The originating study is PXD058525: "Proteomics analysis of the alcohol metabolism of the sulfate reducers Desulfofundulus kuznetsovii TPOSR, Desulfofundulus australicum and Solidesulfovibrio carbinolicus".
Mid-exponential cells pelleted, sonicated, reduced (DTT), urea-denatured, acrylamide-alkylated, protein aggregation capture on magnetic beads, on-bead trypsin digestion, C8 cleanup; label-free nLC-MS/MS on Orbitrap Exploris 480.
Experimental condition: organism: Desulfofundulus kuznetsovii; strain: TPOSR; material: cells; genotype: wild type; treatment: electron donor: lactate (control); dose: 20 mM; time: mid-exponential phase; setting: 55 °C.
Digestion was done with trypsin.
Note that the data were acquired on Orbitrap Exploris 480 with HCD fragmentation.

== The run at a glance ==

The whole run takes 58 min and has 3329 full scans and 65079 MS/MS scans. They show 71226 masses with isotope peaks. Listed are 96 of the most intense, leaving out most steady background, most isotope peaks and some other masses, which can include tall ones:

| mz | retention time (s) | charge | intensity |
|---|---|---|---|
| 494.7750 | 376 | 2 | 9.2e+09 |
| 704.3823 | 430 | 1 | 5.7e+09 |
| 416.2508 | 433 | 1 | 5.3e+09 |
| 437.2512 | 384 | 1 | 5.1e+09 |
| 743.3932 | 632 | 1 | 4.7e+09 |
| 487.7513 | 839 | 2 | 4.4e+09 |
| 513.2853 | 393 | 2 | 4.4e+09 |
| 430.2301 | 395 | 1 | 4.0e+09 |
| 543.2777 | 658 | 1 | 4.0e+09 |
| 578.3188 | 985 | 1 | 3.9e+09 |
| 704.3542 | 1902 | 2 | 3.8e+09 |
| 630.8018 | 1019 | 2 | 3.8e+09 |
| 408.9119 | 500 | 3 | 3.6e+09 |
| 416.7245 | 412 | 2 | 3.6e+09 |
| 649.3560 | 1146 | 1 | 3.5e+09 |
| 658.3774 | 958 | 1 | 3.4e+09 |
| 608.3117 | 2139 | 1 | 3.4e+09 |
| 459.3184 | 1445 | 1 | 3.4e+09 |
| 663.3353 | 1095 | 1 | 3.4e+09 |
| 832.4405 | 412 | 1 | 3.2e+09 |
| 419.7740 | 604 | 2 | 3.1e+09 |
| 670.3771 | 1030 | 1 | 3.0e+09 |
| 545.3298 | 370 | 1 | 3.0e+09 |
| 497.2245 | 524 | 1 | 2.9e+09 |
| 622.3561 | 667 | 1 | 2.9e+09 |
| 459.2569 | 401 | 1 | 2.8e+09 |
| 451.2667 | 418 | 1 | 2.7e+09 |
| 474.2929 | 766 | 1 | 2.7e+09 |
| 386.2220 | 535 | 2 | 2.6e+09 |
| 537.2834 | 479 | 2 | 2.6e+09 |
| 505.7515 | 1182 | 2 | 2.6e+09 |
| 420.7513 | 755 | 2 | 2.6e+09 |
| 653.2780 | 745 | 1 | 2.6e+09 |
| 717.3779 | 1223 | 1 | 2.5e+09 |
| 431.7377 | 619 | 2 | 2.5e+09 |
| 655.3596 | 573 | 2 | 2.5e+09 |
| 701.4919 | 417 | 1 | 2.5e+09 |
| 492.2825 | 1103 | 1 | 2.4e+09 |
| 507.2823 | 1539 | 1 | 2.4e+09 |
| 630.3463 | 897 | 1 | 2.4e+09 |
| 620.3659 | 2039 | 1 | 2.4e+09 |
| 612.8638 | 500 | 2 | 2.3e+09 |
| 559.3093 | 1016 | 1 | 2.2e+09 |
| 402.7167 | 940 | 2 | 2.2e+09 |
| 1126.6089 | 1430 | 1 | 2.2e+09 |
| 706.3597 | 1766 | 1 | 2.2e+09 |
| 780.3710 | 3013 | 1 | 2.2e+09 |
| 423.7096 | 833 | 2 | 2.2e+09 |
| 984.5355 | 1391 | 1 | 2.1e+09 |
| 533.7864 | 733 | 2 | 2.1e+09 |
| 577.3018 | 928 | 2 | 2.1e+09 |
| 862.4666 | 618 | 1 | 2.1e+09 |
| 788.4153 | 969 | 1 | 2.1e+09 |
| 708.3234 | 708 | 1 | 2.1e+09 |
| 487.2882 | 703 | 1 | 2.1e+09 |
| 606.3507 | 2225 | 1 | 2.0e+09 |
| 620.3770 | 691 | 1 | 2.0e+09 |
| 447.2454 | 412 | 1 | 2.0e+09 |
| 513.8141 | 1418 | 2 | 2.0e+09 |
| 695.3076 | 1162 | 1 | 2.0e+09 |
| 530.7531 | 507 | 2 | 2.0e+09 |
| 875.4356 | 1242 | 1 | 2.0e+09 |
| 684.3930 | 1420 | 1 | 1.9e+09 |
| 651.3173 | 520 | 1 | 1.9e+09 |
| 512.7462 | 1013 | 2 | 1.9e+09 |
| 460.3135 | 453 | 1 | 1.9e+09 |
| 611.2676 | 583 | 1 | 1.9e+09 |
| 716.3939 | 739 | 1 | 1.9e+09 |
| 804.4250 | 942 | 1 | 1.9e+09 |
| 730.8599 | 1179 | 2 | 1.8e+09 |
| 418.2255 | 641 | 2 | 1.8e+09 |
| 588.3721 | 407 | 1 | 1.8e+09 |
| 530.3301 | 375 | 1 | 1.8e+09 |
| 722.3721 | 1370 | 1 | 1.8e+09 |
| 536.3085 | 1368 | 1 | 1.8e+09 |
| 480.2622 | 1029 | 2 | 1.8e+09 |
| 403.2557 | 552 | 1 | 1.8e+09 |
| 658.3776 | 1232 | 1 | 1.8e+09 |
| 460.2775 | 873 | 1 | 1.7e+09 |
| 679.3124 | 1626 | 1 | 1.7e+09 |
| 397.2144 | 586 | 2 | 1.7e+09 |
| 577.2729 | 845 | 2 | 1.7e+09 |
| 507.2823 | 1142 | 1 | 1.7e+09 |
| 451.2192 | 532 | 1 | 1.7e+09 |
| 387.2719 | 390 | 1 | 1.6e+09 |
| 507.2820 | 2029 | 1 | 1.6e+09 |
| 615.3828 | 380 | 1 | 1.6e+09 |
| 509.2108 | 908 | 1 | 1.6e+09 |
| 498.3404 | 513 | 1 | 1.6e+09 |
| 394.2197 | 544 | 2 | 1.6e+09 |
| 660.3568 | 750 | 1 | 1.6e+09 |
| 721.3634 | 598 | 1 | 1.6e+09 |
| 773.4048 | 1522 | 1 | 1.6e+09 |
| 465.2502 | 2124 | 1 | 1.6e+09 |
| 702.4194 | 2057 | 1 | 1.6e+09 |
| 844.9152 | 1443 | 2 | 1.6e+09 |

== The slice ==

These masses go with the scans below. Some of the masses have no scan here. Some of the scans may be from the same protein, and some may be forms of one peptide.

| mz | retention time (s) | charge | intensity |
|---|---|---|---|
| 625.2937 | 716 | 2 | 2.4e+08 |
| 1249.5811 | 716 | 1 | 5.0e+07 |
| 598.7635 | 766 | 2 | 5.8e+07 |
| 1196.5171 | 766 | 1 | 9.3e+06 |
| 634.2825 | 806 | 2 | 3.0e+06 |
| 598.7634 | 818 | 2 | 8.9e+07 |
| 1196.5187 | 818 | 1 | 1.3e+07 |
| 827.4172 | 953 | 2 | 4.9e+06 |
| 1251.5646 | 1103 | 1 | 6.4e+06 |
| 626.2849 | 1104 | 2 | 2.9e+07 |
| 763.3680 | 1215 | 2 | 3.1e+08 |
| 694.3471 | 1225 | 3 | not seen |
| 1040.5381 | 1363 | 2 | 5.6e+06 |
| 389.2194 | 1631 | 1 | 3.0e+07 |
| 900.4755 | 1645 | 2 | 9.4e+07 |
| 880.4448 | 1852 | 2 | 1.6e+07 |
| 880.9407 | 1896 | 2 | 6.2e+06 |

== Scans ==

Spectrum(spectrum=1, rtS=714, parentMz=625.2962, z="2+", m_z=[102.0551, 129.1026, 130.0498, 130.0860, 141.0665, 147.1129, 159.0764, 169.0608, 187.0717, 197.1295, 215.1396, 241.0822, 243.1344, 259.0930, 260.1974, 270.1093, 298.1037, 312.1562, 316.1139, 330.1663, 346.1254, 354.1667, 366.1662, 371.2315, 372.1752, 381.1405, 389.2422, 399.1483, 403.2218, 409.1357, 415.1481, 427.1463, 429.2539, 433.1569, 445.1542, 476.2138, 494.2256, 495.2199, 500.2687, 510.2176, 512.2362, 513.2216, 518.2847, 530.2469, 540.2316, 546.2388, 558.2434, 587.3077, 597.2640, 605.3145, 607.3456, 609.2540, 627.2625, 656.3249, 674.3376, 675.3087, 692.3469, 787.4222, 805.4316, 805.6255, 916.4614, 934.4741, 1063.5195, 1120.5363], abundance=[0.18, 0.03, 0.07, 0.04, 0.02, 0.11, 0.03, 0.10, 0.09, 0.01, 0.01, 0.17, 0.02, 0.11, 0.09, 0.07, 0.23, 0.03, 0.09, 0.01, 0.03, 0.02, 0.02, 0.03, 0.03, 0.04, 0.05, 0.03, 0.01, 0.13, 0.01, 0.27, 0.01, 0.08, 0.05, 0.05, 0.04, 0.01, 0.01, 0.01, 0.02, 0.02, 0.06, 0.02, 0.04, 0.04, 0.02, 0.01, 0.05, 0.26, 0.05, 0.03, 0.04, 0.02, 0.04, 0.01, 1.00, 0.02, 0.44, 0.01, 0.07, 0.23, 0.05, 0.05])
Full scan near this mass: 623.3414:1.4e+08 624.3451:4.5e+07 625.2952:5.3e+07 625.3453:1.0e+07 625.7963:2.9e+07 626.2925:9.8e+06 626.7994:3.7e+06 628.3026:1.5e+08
What it could be:
1. EGEELSSEEIK: 99%
Assigned peaks: 102.0551 [a1], 129.1026 [y1-H2O], 130.0860 [y1-NH3], 147.1129 [y1], 159.0764 [a2], 169.0608 [b2-H2O], 187.0717 [b2], 215.1396 [internal-EL-CO], 241.0822 [internal-EE-H2O], 243.1344 [internal-EL], 259.0930 [internal-EE], 260.1974 [y2], 298.1037 [b3-H2O], 312.1562 [internal-ELS-H2O], 316.1139 [b3], 330.1663 [internal-ELS], 346.1254 [internal-SEE], 354.1667 [internal-EEL-H2O], 371.2315 [y3-H2O], 372.1752 [internal-EEL], 389.2422 [y3], 403.2218 [y7++], 427.1463 [b4-H2O], 433.1569 [internal-SSEE], 445.1542 [b4], 500.2687 [y4-H2O], 518.2847 [y4], 530.2469 [a5], 540.2316 [b5-H2O], 558.2434 [b5], 587.3077 [y5-H2O], 605.3145 [y5], 627.2625 [b6-H2O], 674.3376 [y6-H2O], 692.3469 [y6], 787.4222 [y7-H2O], 805.4316 [y7], 916.4614 [y8-H2O], 934.4741 [y8], 1063.5195 [y9], 1120.5363 [y10]

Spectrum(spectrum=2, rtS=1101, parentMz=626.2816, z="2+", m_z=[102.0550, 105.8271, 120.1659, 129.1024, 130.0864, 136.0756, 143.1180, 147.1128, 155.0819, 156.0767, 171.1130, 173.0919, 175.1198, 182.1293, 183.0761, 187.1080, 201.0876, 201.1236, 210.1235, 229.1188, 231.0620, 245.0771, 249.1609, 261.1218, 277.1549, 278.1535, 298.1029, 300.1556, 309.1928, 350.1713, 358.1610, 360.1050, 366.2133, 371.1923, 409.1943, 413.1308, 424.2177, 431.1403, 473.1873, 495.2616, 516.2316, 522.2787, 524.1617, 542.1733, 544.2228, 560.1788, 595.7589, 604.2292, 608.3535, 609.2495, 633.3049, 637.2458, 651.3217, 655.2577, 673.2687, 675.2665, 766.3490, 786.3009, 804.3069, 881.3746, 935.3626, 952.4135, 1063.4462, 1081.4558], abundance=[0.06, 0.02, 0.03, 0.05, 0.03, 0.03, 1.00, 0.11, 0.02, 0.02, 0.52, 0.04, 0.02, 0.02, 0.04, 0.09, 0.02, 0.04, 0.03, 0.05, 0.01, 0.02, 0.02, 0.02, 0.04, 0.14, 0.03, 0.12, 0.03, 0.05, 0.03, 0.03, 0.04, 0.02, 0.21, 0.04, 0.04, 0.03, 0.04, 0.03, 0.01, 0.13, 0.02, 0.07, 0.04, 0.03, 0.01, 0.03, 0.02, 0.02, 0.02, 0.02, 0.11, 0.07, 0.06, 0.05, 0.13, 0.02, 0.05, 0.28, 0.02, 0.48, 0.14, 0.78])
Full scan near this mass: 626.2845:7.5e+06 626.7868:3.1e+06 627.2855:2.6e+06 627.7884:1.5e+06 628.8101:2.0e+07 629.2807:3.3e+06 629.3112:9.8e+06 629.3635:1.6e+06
What it could be:
1. AVEADDELMMK: 90%
Assigned peaks: 102.0550 [imm(E)], 129.1024 [y1-H2O], 130.0864 [y1-NH3], 143.1180 [a2], 147.1128 [y1], 171.1130 [b2], 173.0919 [internal-EA-CO], 183.0761 [internal-EA-H2O], 201.0876 [internal-EA], 201.1236 [internal-VE-CO], 229.1188 [internal-VE], 231.0620 [internal-DD], 245.0771 [internal-DE], 278.1535 [y2], 300.1556 [b3], 358.1610 [internal-DEL], 360.1050 [internal-DDE], 371.1923 [b4], 409.1943 [y3], 431.1403 [internal-EADD], 473.1873 [internal-DDEL], 522.2787 [y4], 633.3049 [y5-H2O], 651.3217 [y5], 766.3490 [y6], 881.3746 [y7], 952.4135 [y8], 1063.4462 [y9-H2O], 1081.4558 [y9]

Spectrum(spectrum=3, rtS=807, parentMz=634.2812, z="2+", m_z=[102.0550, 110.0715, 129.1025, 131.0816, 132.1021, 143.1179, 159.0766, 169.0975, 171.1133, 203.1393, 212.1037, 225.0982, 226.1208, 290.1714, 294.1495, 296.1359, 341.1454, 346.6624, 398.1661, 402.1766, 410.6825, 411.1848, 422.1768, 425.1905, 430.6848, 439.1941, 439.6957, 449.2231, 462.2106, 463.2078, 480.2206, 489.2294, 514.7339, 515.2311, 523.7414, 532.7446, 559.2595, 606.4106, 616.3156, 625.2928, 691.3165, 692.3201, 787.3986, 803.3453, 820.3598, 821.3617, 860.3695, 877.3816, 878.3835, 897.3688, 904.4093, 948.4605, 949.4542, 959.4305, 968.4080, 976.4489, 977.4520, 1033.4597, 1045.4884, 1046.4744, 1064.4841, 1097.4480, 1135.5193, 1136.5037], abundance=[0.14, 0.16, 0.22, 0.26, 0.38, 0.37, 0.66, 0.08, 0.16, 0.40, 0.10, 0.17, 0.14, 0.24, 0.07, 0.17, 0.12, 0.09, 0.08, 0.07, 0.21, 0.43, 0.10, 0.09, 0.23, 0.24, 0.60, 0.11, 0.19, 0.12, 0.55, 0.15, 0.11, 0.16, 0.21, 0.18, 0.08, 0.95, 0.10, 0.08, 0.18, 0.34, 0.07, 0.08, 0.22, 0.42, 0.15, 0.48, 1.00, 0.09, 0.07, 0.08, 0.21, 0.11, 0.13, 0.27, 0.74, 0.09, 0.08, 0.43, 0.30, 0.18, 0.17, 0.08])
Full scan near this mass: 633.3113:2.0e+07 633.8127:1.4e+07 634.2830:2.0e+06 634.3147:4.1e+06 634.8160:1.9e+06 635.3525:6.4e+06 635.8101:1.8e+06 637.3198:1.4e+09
Against scan 2, this peptide measures about 16.00 Da heavier. The peaks in common include that scan's b2. Moved by the same mass: scan 2's y2 to 294.1495, y3 to 425.1905, y7 to 897.3688, y8 to 968.4080, y9 to 1097.4480.
What it could be:
1. AVEADDELMM[Oxidation]K: 70%
2. AVEADDELM[Oxidation]MK: 5%
Assigned peaks, assuming the first: 102.0550 [imm(E)], 129.1025 [y1-H2O], 143.1179 [a2], 171.1133 [b2], 294.1495 [y2], 425.1905 [y3], 897.3688 [y7], 904.4093 [y8-CH4SO], 968.4080 [y8], 1033.4597 [y9-CH4SO], 1097.4480 [y9]

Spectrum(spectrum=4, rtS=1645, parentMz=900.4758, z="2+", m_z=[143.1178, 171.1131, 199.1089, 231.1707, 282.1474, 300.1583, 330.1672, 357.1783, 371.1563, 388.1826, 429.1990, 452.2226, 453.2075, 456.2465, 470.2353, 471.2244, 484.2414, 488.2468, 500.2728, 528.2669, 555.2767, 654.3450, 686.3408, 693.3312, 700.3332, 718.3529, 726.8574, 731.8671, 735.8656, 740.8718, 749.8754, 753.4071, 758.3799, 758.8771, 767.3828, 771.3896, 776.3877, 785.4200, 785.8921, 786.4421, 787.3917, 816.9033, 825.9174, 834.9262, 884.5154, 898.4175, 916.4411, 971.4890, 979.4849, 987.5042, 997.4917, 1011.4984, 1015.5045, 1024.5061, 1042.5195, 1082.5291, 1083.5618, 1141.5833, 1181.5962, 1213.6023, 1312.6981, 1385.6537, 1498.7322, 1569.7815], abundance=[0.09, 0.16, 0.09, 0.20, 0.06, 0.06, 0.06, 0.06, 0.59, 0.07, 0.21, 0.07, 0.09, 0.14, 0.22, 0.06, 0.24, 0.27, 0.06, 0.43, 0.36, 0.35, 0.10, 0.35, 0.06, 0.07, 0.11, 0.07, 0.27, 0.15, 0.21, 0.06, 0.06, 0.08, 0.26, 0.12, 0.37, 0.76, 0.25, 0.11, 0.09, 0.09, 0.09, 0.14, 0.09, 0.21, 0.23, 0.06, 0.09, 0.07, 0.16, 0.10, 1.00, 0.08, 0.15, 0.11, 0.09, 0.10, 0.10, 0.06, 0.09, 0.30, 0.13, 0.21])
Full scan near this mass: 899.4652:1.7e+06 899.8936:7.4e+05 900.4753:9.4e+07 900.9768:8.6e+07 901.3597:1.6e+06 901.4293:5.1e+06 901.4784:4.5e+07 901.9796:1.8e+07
What it could be:
1. GKNSTPTTEVPTGDIAVL: 99%
Assigned peaks: 143.1178 [internal-AV-CO], 171.1131 [internal-AV], 199.1089 [internal-TP], 231.1707 [y2], 282.1474 [internal-TPT-H2O], 300.1583 [internal-TPT], 330.1672 [internal-TEV], 357.1783 [internal-GDIA], 371.1563 [internal-PTGD], 429.1990 [internal-PTTE], 470.2353 [b5-H2O], 471.2244 [b5-NH3], 484.2414 [internal-PTGDI], 488.2468 [b5], 528.2669 [internal-PTTEV], 555.2767 [internal-PTGDIA], 686.3408 [b7], 693.3312 [b14++], 740.8718 [b15-H2O++], 749.8754 [b15++], 776.3877 [b16-H2O++], 787.3917 [b8], 825.9174 [b17-H2O++], 834.9262 [b17++], 884.5154 [y9], 898.4175 [b9-H2O], 916.4411 [b9], 987.5042 [a10], 997.4917 [b10-H2O], 1015.5045 [b10], 1213.6023 [b12], 1312.6981 [y13], 1385.6537 [b14], 1498.7322 [b15], 1569.7815 [b16]

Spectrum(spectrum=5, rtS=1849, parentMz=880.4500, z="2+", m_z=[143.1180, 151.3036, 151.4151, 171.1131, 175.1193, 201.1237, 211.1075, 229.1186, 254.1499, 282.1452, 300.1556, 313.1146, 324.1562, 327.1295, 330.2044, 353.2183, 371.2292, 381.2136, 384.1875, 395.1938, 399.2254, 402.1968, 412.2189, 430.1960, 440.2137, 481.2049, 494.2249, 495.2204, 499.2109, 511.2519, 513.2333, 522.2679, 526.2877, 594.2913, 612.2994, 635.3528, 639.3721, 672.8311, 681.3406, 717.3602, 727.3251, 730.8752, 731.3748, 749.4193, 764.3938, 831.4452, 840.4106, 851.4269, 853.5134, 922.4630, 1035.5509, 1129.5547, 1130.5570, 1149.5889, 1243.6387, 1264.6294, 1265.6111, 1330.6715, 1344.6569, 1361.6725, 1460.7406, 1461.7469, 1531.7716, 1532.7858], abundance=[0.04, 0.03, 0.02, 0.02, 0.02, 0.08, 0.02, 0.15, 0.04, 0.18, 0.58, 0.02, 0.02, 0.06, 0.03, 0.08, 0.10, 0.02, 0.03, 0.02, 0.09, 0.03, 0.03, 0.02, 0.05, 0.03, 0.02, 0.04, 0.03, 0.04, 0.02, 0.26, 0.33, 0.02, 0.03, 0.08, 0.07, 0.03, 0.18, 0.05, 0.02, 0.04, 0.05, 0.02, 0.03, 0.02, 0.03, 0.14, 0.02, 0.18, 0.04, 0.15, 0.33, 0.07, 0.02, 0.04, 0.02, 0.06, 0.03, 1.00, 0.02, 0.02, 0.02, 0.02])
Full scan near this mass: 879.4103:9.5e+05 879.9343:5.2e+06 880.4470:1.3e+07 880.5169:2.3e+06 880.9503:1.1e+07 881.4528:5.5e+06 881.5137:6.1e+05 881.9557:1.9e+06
What it could be:
1. EVAVPDNLASEIPSYR: 99%
Assigned peaks: 143.1180 [internal-VA-CO], 171.1131 [internal-VA], 175.1193 [y1], 201.1237 [a2], 211.1075 [b2-H2O], 229.1186 [b2], 282.1452 [b3-H2O], 300.1556 [b3], 327.1295 [internal-PDN], 371.2292 [a4], 381.2136 [b4-H2O], 399.2254 [b4], 440.2137 [internal-PDNL], 511.2519 [internal-PDNLA], 522.2679 [y4], 635.3528 [y5], 672.8311 [y12-NH3++], 681.3406 [y12++], 730.8752 [y13++], 731.3748 [y13++ M+1], 764.3938 [y6], 851.4269 [y7], 922.4630 [y8], 1035.5509 [y9], 1149.5889 [y10], 1264.6294 [y11], 1344.6569 [y12-NH3], 1361.6725 [y12], 1460.7406 [y13], 1461.7469 [y13 M+1], 1531.7716 [y14], 1532.7858 [y14 M+1]

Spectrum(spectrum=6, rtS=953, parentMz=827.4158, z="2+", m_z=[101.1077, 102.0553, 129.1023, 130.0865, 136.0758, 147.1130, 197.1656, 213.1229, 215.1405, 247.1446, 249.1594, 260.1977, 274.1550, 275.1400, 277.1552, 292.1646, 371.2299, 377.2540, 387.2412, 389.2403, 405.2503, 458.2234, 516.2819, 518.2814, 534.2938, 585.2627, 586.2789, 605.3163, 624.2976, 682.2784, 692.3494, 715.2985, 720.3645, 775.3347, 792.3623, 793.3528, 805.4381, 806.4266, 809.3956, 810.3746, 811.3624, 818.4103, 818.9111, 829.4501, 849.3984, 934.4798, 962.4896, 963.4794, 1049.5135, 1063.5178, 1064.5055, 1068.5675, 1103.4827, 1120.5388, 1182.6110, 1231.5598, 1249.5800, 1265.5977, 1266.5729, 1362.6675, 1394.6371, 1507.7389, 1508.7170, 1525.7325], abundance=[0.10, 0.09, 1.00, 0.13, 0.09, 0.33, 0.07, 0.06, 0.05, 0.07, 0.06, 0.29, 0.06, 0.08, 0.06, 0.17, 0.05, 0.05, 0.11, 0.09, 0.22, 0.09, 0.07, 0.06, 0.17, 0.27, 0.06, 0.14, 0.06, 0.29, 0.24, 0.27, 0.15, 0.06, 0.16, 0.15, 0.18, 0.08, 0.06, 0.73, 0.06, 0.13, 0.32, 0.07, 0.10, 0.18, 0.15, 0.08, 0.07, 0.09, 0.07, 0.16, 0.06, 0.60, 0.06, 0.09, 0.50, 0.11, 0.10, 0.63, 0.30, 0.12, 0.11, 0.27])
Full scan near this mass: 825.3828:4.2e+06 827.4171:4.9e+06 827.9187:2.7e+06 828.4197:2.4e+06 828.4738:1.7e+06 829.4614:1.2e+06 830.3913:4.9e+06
Relative to scan 1, the neutral mass is about 404.24 Da heavier. Recurring here: that scan's y3, y4, y5, y6, y7, y8, y9 and y10. Shifted by that mass: that scan's b3 to 720.3645 (b6 here), b4 to 849.3984 (b7 here), b5 to 962.4896 (b8 here).
What it could be:
1. KYLEGEELSSEEIK: 99%
Assigned peaks: 101.1077 [a1], 102.0553 [imm(E)], 129.1023 [y1-H2O], 130.0865 [y1-NH3], 136.0758 [imm(Y)], 147.1130 [y1], 249.1594 [internal-YL-CO], 260.1977 [y2], 274.1550 [b2-H2O], 275.1400 [b2-NH3], 277.1552 [internal-YL], 292.1646 [b2], 371.2299 [y3-H2O], 377.2540 [a3], 387.2412 [b3-H2O], 389.2403 [y3], 405.2503 [b3], 516.2819 [b4-H2O], 518.2814 [y4], 534.2938 [b4], 605.3163 [y5], 624.2976 [b11-H2O++], 692.3494 [y6], 720.3645 [b6], 805.4381 [y7], 818.4103 [p-H2O++], 818.9111 [p-NH3++], 849.3984 [b7], 934.4798 [y8], 962.4896 [b8], 1049.5135 [b9], 1063.5178 [y9], 1120.5388 [y10], 1231.5598 [y11-H2O], 1249.5800 [y11], 1265.5977 [b11], 1362.6675 [y12], 1394.6371 [b12], 1508.7170 [y13-NH3], 1525.7325 [y13]

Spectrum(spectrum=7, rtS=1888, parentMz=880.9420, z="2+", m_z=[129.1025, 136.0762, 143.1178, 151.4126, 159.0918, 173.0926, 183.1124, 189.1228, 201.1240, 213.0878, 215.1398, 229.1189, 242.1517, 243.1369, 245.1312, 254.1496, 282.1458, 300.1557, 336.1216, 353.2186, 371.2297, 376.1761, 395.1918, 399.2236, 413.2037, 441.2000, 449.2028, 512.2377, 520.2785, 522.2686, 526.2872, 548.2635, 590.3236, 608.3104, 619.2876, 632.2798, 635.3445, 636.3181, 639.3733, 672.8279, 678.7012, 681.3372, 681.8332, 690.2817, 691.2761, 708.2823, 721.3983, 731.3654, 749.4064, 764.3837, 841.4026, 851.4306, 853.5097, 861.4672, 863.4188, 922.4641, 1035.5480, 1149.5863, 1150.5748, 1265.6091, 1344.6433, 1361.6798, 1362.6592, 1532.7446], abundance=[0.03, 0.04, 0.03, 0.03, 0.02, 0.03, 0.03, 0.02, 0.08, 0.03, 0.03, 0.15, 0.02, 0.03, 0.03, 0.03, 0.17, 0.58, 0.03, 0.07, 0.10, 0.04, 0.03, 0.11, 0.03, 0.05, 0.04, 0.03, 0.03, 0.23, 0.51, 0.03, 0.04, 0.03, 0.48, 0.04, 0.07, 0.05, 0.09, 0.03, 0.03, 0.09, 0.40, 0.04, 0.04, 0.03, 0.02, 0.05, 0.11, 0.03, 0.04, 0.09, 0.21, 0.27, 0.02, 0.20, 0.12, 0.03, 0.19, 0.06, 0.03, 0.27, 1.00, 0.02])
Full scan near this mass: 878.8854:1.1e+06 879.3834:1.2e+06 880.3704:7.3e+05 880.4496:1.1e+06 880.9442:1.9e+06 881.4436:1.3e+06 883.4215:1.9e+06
Compared with scan 5, the neutral mass is about 0.98 Da heavier. Recurring here: scan 5's b2, b3, b4, y4, y5, y7, y8 and y9. Moved by the same mass, divided by the ion's charge: scan 5's y10 to 1150.5748, y11 to 1265.6091, y12 to 1362.6592, y12++ to 681.8332, y13++ to 731.3654.
What it could be:
1. EVAVPDN[Deamidated]LASEIPSYR: 99%
Assigned peaks: 136.0762 [imm(Y)], 201.1240 [a2], 213.0878 [internal-PD], 229.1189 [b2], 282.1458 [b3-H2O], 300.1557 [b3], 371.2297 [a4], 399.2236 [b4], 441.2000 [internal-PDN[Deamidated]L], 512.2377 [internal-PDN[Deamidated]LA], 522.2686 [y4], 635.3445 [y5], 672.8279 [y12-H2O++], 681.8332 [y12++], 731.3654 [y13++], 851.4306 [y7], 922.4641 [y8], 1035.5480 [y9], 1150.5748 [y10], 1265.6091 [y11], 1344.6433 [y12-H2O], 1362.6592 [y12], 1532.7446 [y14]

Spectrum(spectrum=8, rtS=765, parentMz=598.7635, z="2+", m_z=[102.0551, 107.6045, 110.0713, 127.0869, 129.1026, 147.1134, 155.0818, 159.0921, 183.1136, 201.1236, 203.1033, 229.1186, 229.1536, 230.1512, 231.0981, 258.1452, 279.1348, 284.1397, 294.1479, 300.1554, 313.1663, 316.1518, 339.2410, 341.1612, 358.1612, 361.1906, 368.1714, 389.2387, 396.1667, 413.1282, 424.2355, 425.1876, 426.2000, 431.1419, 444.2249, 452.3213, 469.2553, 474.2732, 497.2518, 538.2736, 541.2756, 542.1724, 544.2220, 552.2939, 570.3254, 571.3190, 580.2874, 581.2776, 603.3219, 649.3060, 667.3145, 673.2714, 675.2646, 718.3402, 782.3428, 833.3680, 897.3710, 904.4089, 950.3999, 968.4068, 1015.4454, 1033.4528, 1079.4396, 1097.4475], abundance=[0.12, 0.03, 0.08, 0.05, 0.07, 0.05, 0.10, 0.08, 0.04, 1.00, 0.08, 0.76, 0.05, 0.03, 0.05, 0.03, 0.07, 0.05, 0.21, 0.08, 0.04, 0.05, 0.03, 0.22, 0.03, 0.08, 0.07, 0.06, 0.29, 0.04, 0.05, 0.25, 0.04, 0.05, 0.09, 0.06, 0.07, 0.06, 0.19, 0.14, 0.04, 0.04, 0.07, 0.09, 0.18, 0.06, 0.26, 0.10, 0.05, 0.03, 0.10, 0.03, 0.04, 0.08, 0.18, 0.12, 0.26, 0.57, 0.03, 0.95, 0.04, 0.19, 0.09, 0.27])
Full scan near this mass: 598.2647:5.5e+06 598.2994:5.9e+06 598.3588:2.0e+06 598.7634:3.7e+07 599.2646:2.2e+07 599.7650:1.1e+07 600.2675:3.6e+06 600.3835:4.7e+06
What it could be:
1. VEADDELMM[Oxidation]K: 95%
Assigned peaks: 102.0551 [imm(E)], 129.1026 [y1-H2O], 147.1134 [y1], 201.1236 [a2], 229.1186 [b2], 230.1512 [y2-CH4SO], 294.1479 [y2], 300.1554 [b3], 358.1612 [internal-DEL], 361.1906 [y3-CH4SO], 425.1876 [y3], 431.1419 [internal-EADD], 474.2732 [y4-CH4SO], 538.2736 [y4], 603.3219 [y5-CH4SO], 649.3060 [y5-H2O], 667.3145 [y5], 718.3402 [y6-CH4SO], 782.3428 [y6], 833.3680 [y7-CH4SO], 897.3710 [y7], 904.4089 [y8-CH4SO], 950.3999 [y8-H2O], 968.4068 [y8], 1033.4528 [y9-CH4SO], 1079.4396 [y9-H2O], 1097.4475 [y9]

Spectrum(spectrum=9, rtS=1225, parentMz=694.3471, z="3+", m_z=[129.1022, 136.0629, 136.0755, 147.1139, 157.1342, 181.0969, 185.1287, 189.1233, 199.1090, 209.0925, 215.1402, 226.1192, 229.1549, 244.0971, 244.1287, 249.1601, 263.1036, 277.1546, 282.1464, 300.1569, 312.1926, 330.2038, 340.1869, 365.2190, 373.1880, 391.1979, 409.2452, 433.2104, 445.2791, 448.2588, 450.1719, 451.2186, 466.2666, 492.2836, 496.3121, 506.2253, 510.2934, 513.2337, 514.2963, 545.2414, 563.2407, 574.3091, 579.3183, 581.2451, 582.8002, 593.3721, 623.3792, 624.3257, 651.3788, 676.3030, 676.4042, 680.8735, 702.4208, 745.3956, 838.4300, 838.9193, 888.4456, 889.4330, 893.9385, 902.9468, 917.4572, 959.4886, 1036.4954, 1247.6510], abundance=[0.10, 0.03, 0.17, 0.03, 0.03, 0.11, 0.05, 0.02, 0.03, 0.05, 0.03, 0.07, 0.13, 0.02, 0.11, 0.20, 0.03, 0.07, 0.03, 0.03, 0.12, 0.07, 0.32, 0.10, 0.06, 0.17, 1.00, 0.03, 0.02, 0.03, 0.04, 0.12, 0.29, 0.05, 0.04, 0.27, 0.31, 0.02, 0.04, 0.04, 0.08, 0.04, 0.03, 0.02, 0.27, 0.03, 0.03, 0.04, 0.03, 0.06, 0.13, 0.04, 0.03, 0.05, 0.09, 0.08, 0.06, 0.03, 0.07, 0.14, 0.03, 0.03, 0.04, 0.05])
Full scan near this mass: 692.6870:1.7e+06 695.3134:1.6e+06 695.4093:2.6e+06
What it could be:
1. YLEGEELSSEEIKQ[Deamidated]GLQK: 90%
2. YLEGEELSSEEIKQGLQ[Deamidated]K: 5%
Assigned peaks, assuming the first: 129.1022 [y1-H2O], 136.0755 [imm(Y)], 147.1139 [y1], 249.1601 [a2], 277.1546 [b2], 445.2791 [y4], 624.3257 [y11++], 680.8735 [y12++], 702.4208 [y6], 745.3956 [y13++], 838.4300 [y15++], 893.9385 [y16-H2O++], 902.9468 [y16++], 959.4886 [y17++], 1247.6510 [y11]

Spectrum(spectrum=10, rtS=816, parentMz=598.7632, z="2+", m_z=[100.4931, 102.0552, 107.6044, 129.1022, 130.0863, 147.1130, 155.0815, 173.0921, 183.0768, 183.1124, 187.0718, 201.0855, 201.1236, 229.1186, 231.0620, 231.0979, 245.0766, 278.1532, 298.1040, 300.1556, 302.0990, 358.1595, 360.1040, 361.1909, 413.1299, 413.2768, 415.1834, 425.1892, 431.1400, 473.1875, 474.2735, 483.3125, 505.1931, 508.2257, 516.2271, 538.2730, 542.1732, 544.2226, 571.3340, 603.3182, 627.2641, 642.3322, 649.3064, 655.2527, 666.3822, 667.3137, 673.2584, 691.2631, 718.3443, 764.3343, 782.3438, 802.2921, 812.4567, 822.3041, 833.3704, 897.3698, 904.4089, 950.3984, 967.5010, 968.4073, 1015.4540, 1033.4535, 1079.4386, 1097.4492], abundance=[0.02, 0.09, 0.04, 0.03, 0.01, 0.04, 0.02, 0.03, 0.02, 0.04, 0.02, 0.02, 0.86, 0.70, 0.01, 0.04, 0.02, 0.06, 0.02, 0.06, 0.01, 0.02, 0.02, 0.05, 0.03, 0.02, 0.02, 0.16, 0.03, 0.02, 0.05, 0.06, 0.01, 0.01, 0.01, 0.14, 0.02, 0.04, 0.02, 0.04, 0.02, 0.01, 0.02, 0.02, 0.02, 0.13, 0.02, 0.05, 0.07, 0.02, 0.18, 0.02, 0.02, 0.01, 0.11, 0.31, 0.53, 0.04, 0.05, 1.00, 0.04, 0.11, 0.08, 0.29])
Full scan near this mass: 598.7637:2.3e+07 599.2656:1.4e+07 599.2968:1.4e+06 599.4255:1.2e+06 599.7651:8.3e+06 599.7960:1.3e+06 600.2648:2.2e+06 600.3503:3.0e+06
Same precursor as scan 8. A modification may sit on another residue here, which would move the fragments between the two sites. Shared peaks include that scan's y1, y3, y4, y5, y6, y7, y8 and y9.
What it could be:
1. VEADDELM[Oxidation]MK: 95%
Assigned peaks: 102.0552 [imm(E)], 129.1022 [y1-H2O], 130.0863 [y1-NH3], 147.1130 [y1], 173.0921 [internal-EA-CO], 183.0768 [internal-EA-H2O], 187.0718 [internal-AD], 201.0855 [internal-EA], 201.1236 [a2], 229.1186 [b2], 231.0620 [internal-DD], 245.0766 [internal-DE], 278.1532 [y2], 300.1556 [b3], 302.0990 [internal-ADD], 358.1595 [internal-DEL], 360.1040 [internal-DDE], 361.1909 [y3-CH4SO], 415.1834 [b4], 425.1892 [y3], 431.1400 [internal-EADD], 473.1875 [internal-DDEL], 474.2735 [y4-CH4SO], 505.1931 [internal-DELM[Oxidation]], 538.2730 [y4], 603.3182 [y5-CH4SO], 649.3064 [y5-H2O], 667.3137 [y5], 718.3443 [y6-CH4SO], 764.3343 [y6-H2O], 782.3438 [y6], 833.3704 [y7-CH4SO], 897.3698 [y7], 904.4089 [y8-CH4SO], 950.3984 [y8-H2O], 968.4073 [y8], 1033.4535 [y9-CH4SO], 1079.4386 [y9-H2O], 1097.4492 [y9]

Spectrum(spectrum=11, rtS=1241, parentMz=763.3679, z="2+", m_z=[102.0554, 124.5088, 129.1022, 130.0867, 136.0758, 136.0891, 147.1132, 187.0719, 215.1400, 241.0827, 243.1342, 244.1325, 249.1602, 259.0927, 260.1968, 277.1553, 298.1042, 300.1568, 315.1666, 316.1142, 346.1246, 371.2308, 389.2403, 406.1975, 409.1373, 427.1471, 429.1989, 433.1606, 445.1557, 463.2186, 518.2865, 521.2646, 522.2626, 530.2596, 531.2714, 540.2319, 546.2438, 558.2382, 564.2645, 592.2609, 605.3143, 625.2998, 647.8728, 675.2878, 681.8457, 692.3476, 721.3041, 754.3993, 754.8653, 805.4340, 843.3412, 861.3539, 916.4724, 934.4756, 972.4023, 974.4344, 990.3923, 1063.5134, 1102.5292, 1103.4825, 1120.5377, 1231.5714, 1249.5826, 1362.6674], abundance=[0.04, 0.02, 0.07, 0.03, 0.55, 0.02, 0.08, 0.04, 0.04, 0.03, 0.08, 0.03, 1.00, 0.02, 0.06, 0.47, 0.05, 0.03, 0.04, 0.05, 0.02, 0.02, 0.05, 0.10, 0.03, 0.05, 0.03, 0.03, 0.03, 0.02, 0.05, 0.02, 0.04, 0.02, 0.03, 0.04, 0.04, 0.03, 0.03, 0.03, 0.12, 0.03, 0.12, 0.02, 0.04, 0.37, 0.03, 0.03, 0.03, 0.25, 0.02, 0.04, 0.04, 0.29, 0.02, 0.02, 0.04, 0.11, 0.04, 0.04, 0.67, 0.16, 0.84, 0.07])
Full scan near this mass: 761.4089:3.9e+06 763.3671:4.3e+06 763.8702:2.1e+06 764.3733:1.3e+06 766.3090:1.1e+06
Relative to scan 6, the neutral mass is about 128.10 Da lighter. Shared peaks include scan 6's y5, y6, y7, y8, y9, y10, y11 and y12. Shifted by that mass: scan 6's b3 to 277.1553 (b2 here), b4 to 406.1975 (b3 here), b6 to 592.2609 (b5 here), b7 to 721.3041 (b6 here).
What it could be:
1. YLEGEELSSEEIK: 99%
Assigned peaks: 102.0554 [imm(E)], 129.1022 [y1-H2O], 130.0867 [y1-NH3], 136.0758 [imm(Y)], 147.1132 [y1], 187.0719 [internal-EG], 215.1400 [internal-LE-CO], 241.0827 [internal-EE-H2O], 243.1342 [internal-LE], 249.1602 [a2], 259.0927 [internal-EE], 260.1968 [y2], 277.1553 [b2], 298.1042 [internal-EGE-H2O], 300.1568 [internal-LEG], 316.1142 [internal-EGE], 346.1246 [internal-SEE], 371.2308 [y3-H2O], 389.2403 [y3], 406.1975 [b3], 429.1989 [internal-LEGE], 433.1606 [internal-SSEE], 445.1557 [internal-EGEE], 463.2186 [b4], 518.2865 [y4], 564.2645 [a5], 592.2609 [b5], 605.3143 [y5], 625.2998 [y11++], 692.3476 [y6], 721.3041 [b6], 805.4340 [y7], 916.4724 [y8-H2O], 934.4756 [y8], 1063.5134 [y9], 1102.5292 [y10-H2O], 1120.5377 [y10], 1231.5714 [y11-H2O], 1249.5826 [y11], 1362.6674 [y12]

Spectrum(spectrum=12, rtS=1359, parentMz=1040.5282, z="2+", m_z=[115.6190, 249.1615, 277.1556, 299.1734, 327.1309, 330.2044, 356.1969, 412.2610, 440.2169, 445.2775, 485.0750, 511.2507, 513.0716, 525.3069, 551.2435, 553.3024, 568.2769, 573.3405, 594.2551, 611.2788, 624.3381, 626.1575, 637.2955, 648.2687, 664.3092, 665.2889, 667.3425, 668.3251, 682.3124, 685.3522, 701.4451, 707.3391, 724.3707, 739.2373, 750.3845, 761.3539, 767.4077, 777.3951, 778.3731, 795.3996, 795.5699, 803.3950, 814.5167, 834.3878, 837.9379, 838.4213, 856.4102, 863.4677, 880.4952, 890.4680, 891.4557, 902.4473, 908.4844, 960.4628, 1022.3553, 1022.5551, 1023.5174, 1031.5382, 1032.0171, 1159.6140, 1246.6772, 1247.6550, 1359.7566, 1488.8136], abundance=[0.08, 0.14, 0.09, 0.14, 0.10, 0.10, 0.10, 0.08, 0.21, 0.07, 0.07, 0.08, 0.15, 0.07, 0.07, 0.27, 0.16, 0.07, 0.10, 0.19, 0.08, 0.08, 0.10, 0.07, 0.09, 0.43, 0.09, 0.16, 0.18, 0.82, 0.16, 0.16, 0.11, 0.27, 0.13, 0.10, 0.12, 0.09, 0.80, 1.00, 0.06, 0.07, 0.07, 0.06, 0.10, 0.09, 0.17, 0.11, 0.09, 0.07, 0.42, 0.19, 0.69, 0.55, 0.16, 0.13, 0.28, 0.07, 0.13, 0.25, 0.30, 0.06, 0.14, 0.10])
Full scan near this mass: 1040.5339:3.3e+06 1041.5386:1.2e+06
Compared with scan 9, this peptide measures about 0.98 Da lighter. Recurring here: that scan's b2 and y4. Moved by the same mass, divided by the ion's charge: that scan's y11 to 1246.6772, y15++ to 837.9379, y16++ to 902.4473.
What it could be:
1. YLEGEELSSEEIKQGLQK: 99%
Assigned peaks: 249.1615 [a2], 277.1556 [b2], 445.2775 [y4], 573.3405 [y5], 814.5167 [y7], 834.3878 [b7], 837.9379 [y15++], 902.4473 [y16++], 1031.5382 [p-H2O++], 1032.0171 [p-NH3++], 1159.6140 [y10], 1246.6772 [y11], 1359.7566 [y12], 1488.8136 [y13]

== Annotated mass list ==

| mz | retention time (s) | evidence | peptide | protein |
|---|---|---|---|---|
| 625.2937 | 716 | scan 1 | EGEELSSEEIK | Elongation factor G (A0A1M6DGA6) |
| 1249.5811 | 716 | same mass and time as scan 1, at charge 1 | EGEELSSEEIK | Elongation factor G (A0A1M6DGA6) |
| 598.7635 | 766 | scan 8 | VEADDELMM[Oxidation]K | Elongation factor G (A0A1M6DGA6) |
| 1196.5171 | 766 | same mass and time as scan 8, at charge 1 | VEADDELMM[Oxidation]K | Elongation factor G (A0A1M6DGA6) |
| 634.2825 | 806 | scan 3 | AVEADDELMM[Oxidation]K (uncertain) | Elongation factor G (A0A1M6DGA6), if the peptide is right |
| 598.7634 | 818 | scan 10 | VEADDELM[Oxidation]MK | Elongation factor G (A0A1M6DGA6) |
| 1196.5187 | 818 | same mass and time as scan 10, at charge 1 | VEADDELM[Oxidation]MK | Elongation factor G (A0A1M6DGA6) |
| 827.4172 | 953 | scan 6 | KYLEGEELSSEEIK | Elongation factor G (A0A1M6DGA6) |
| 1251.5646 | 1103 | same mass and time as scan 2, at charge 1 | AVEADDELMMK | Elongation factor G (A0A1M6DGA6) |
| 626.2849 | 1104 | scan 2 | AVEADDELMMK | Elongation factor G (A0A1M6DGA6) |
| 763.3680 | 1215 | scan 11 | YLEGEELSSEEIK | Elongation factor G (A0A1M6DGA6) |
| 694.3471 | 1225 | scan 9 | YLEGEELSSEEIKQ[Deamidated]GLQK (site uncertain) | Elongation factor G (A0A1M6DGA6) |
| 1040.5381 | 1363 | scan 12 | YLEGEELSSEEIKQGLQK | Elongation factor G (A0A1M6DGA6) |
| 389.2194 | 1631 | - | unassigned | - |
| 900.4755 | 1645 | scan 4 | GKNSTPTTEVPTGDIAVL | Elongation factor G (A0A1M6DGA6) |
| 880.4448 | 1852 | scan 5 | EVAVPDNLASEIPSYR | Elongation factor G (A0A1M6DGA6) |
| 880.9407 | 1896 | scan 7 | EVAVPDN[Deamidated]LASEIPSYR | Elongation factor G (A0A1M6DGA6) |

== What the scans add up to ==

- Scans 1, 2, 4, 5, 6, 7, 8, 9, 10, 11 and 12: 8 peptides of Elongation factor G (SAMN02745219_00901, A0A1M6DGA6, Desulfofundulus thermosubterraneus). These scans cover residues 192-207, 214-242 and 336-353 of its 673 residues. Scan 3 may belong here too.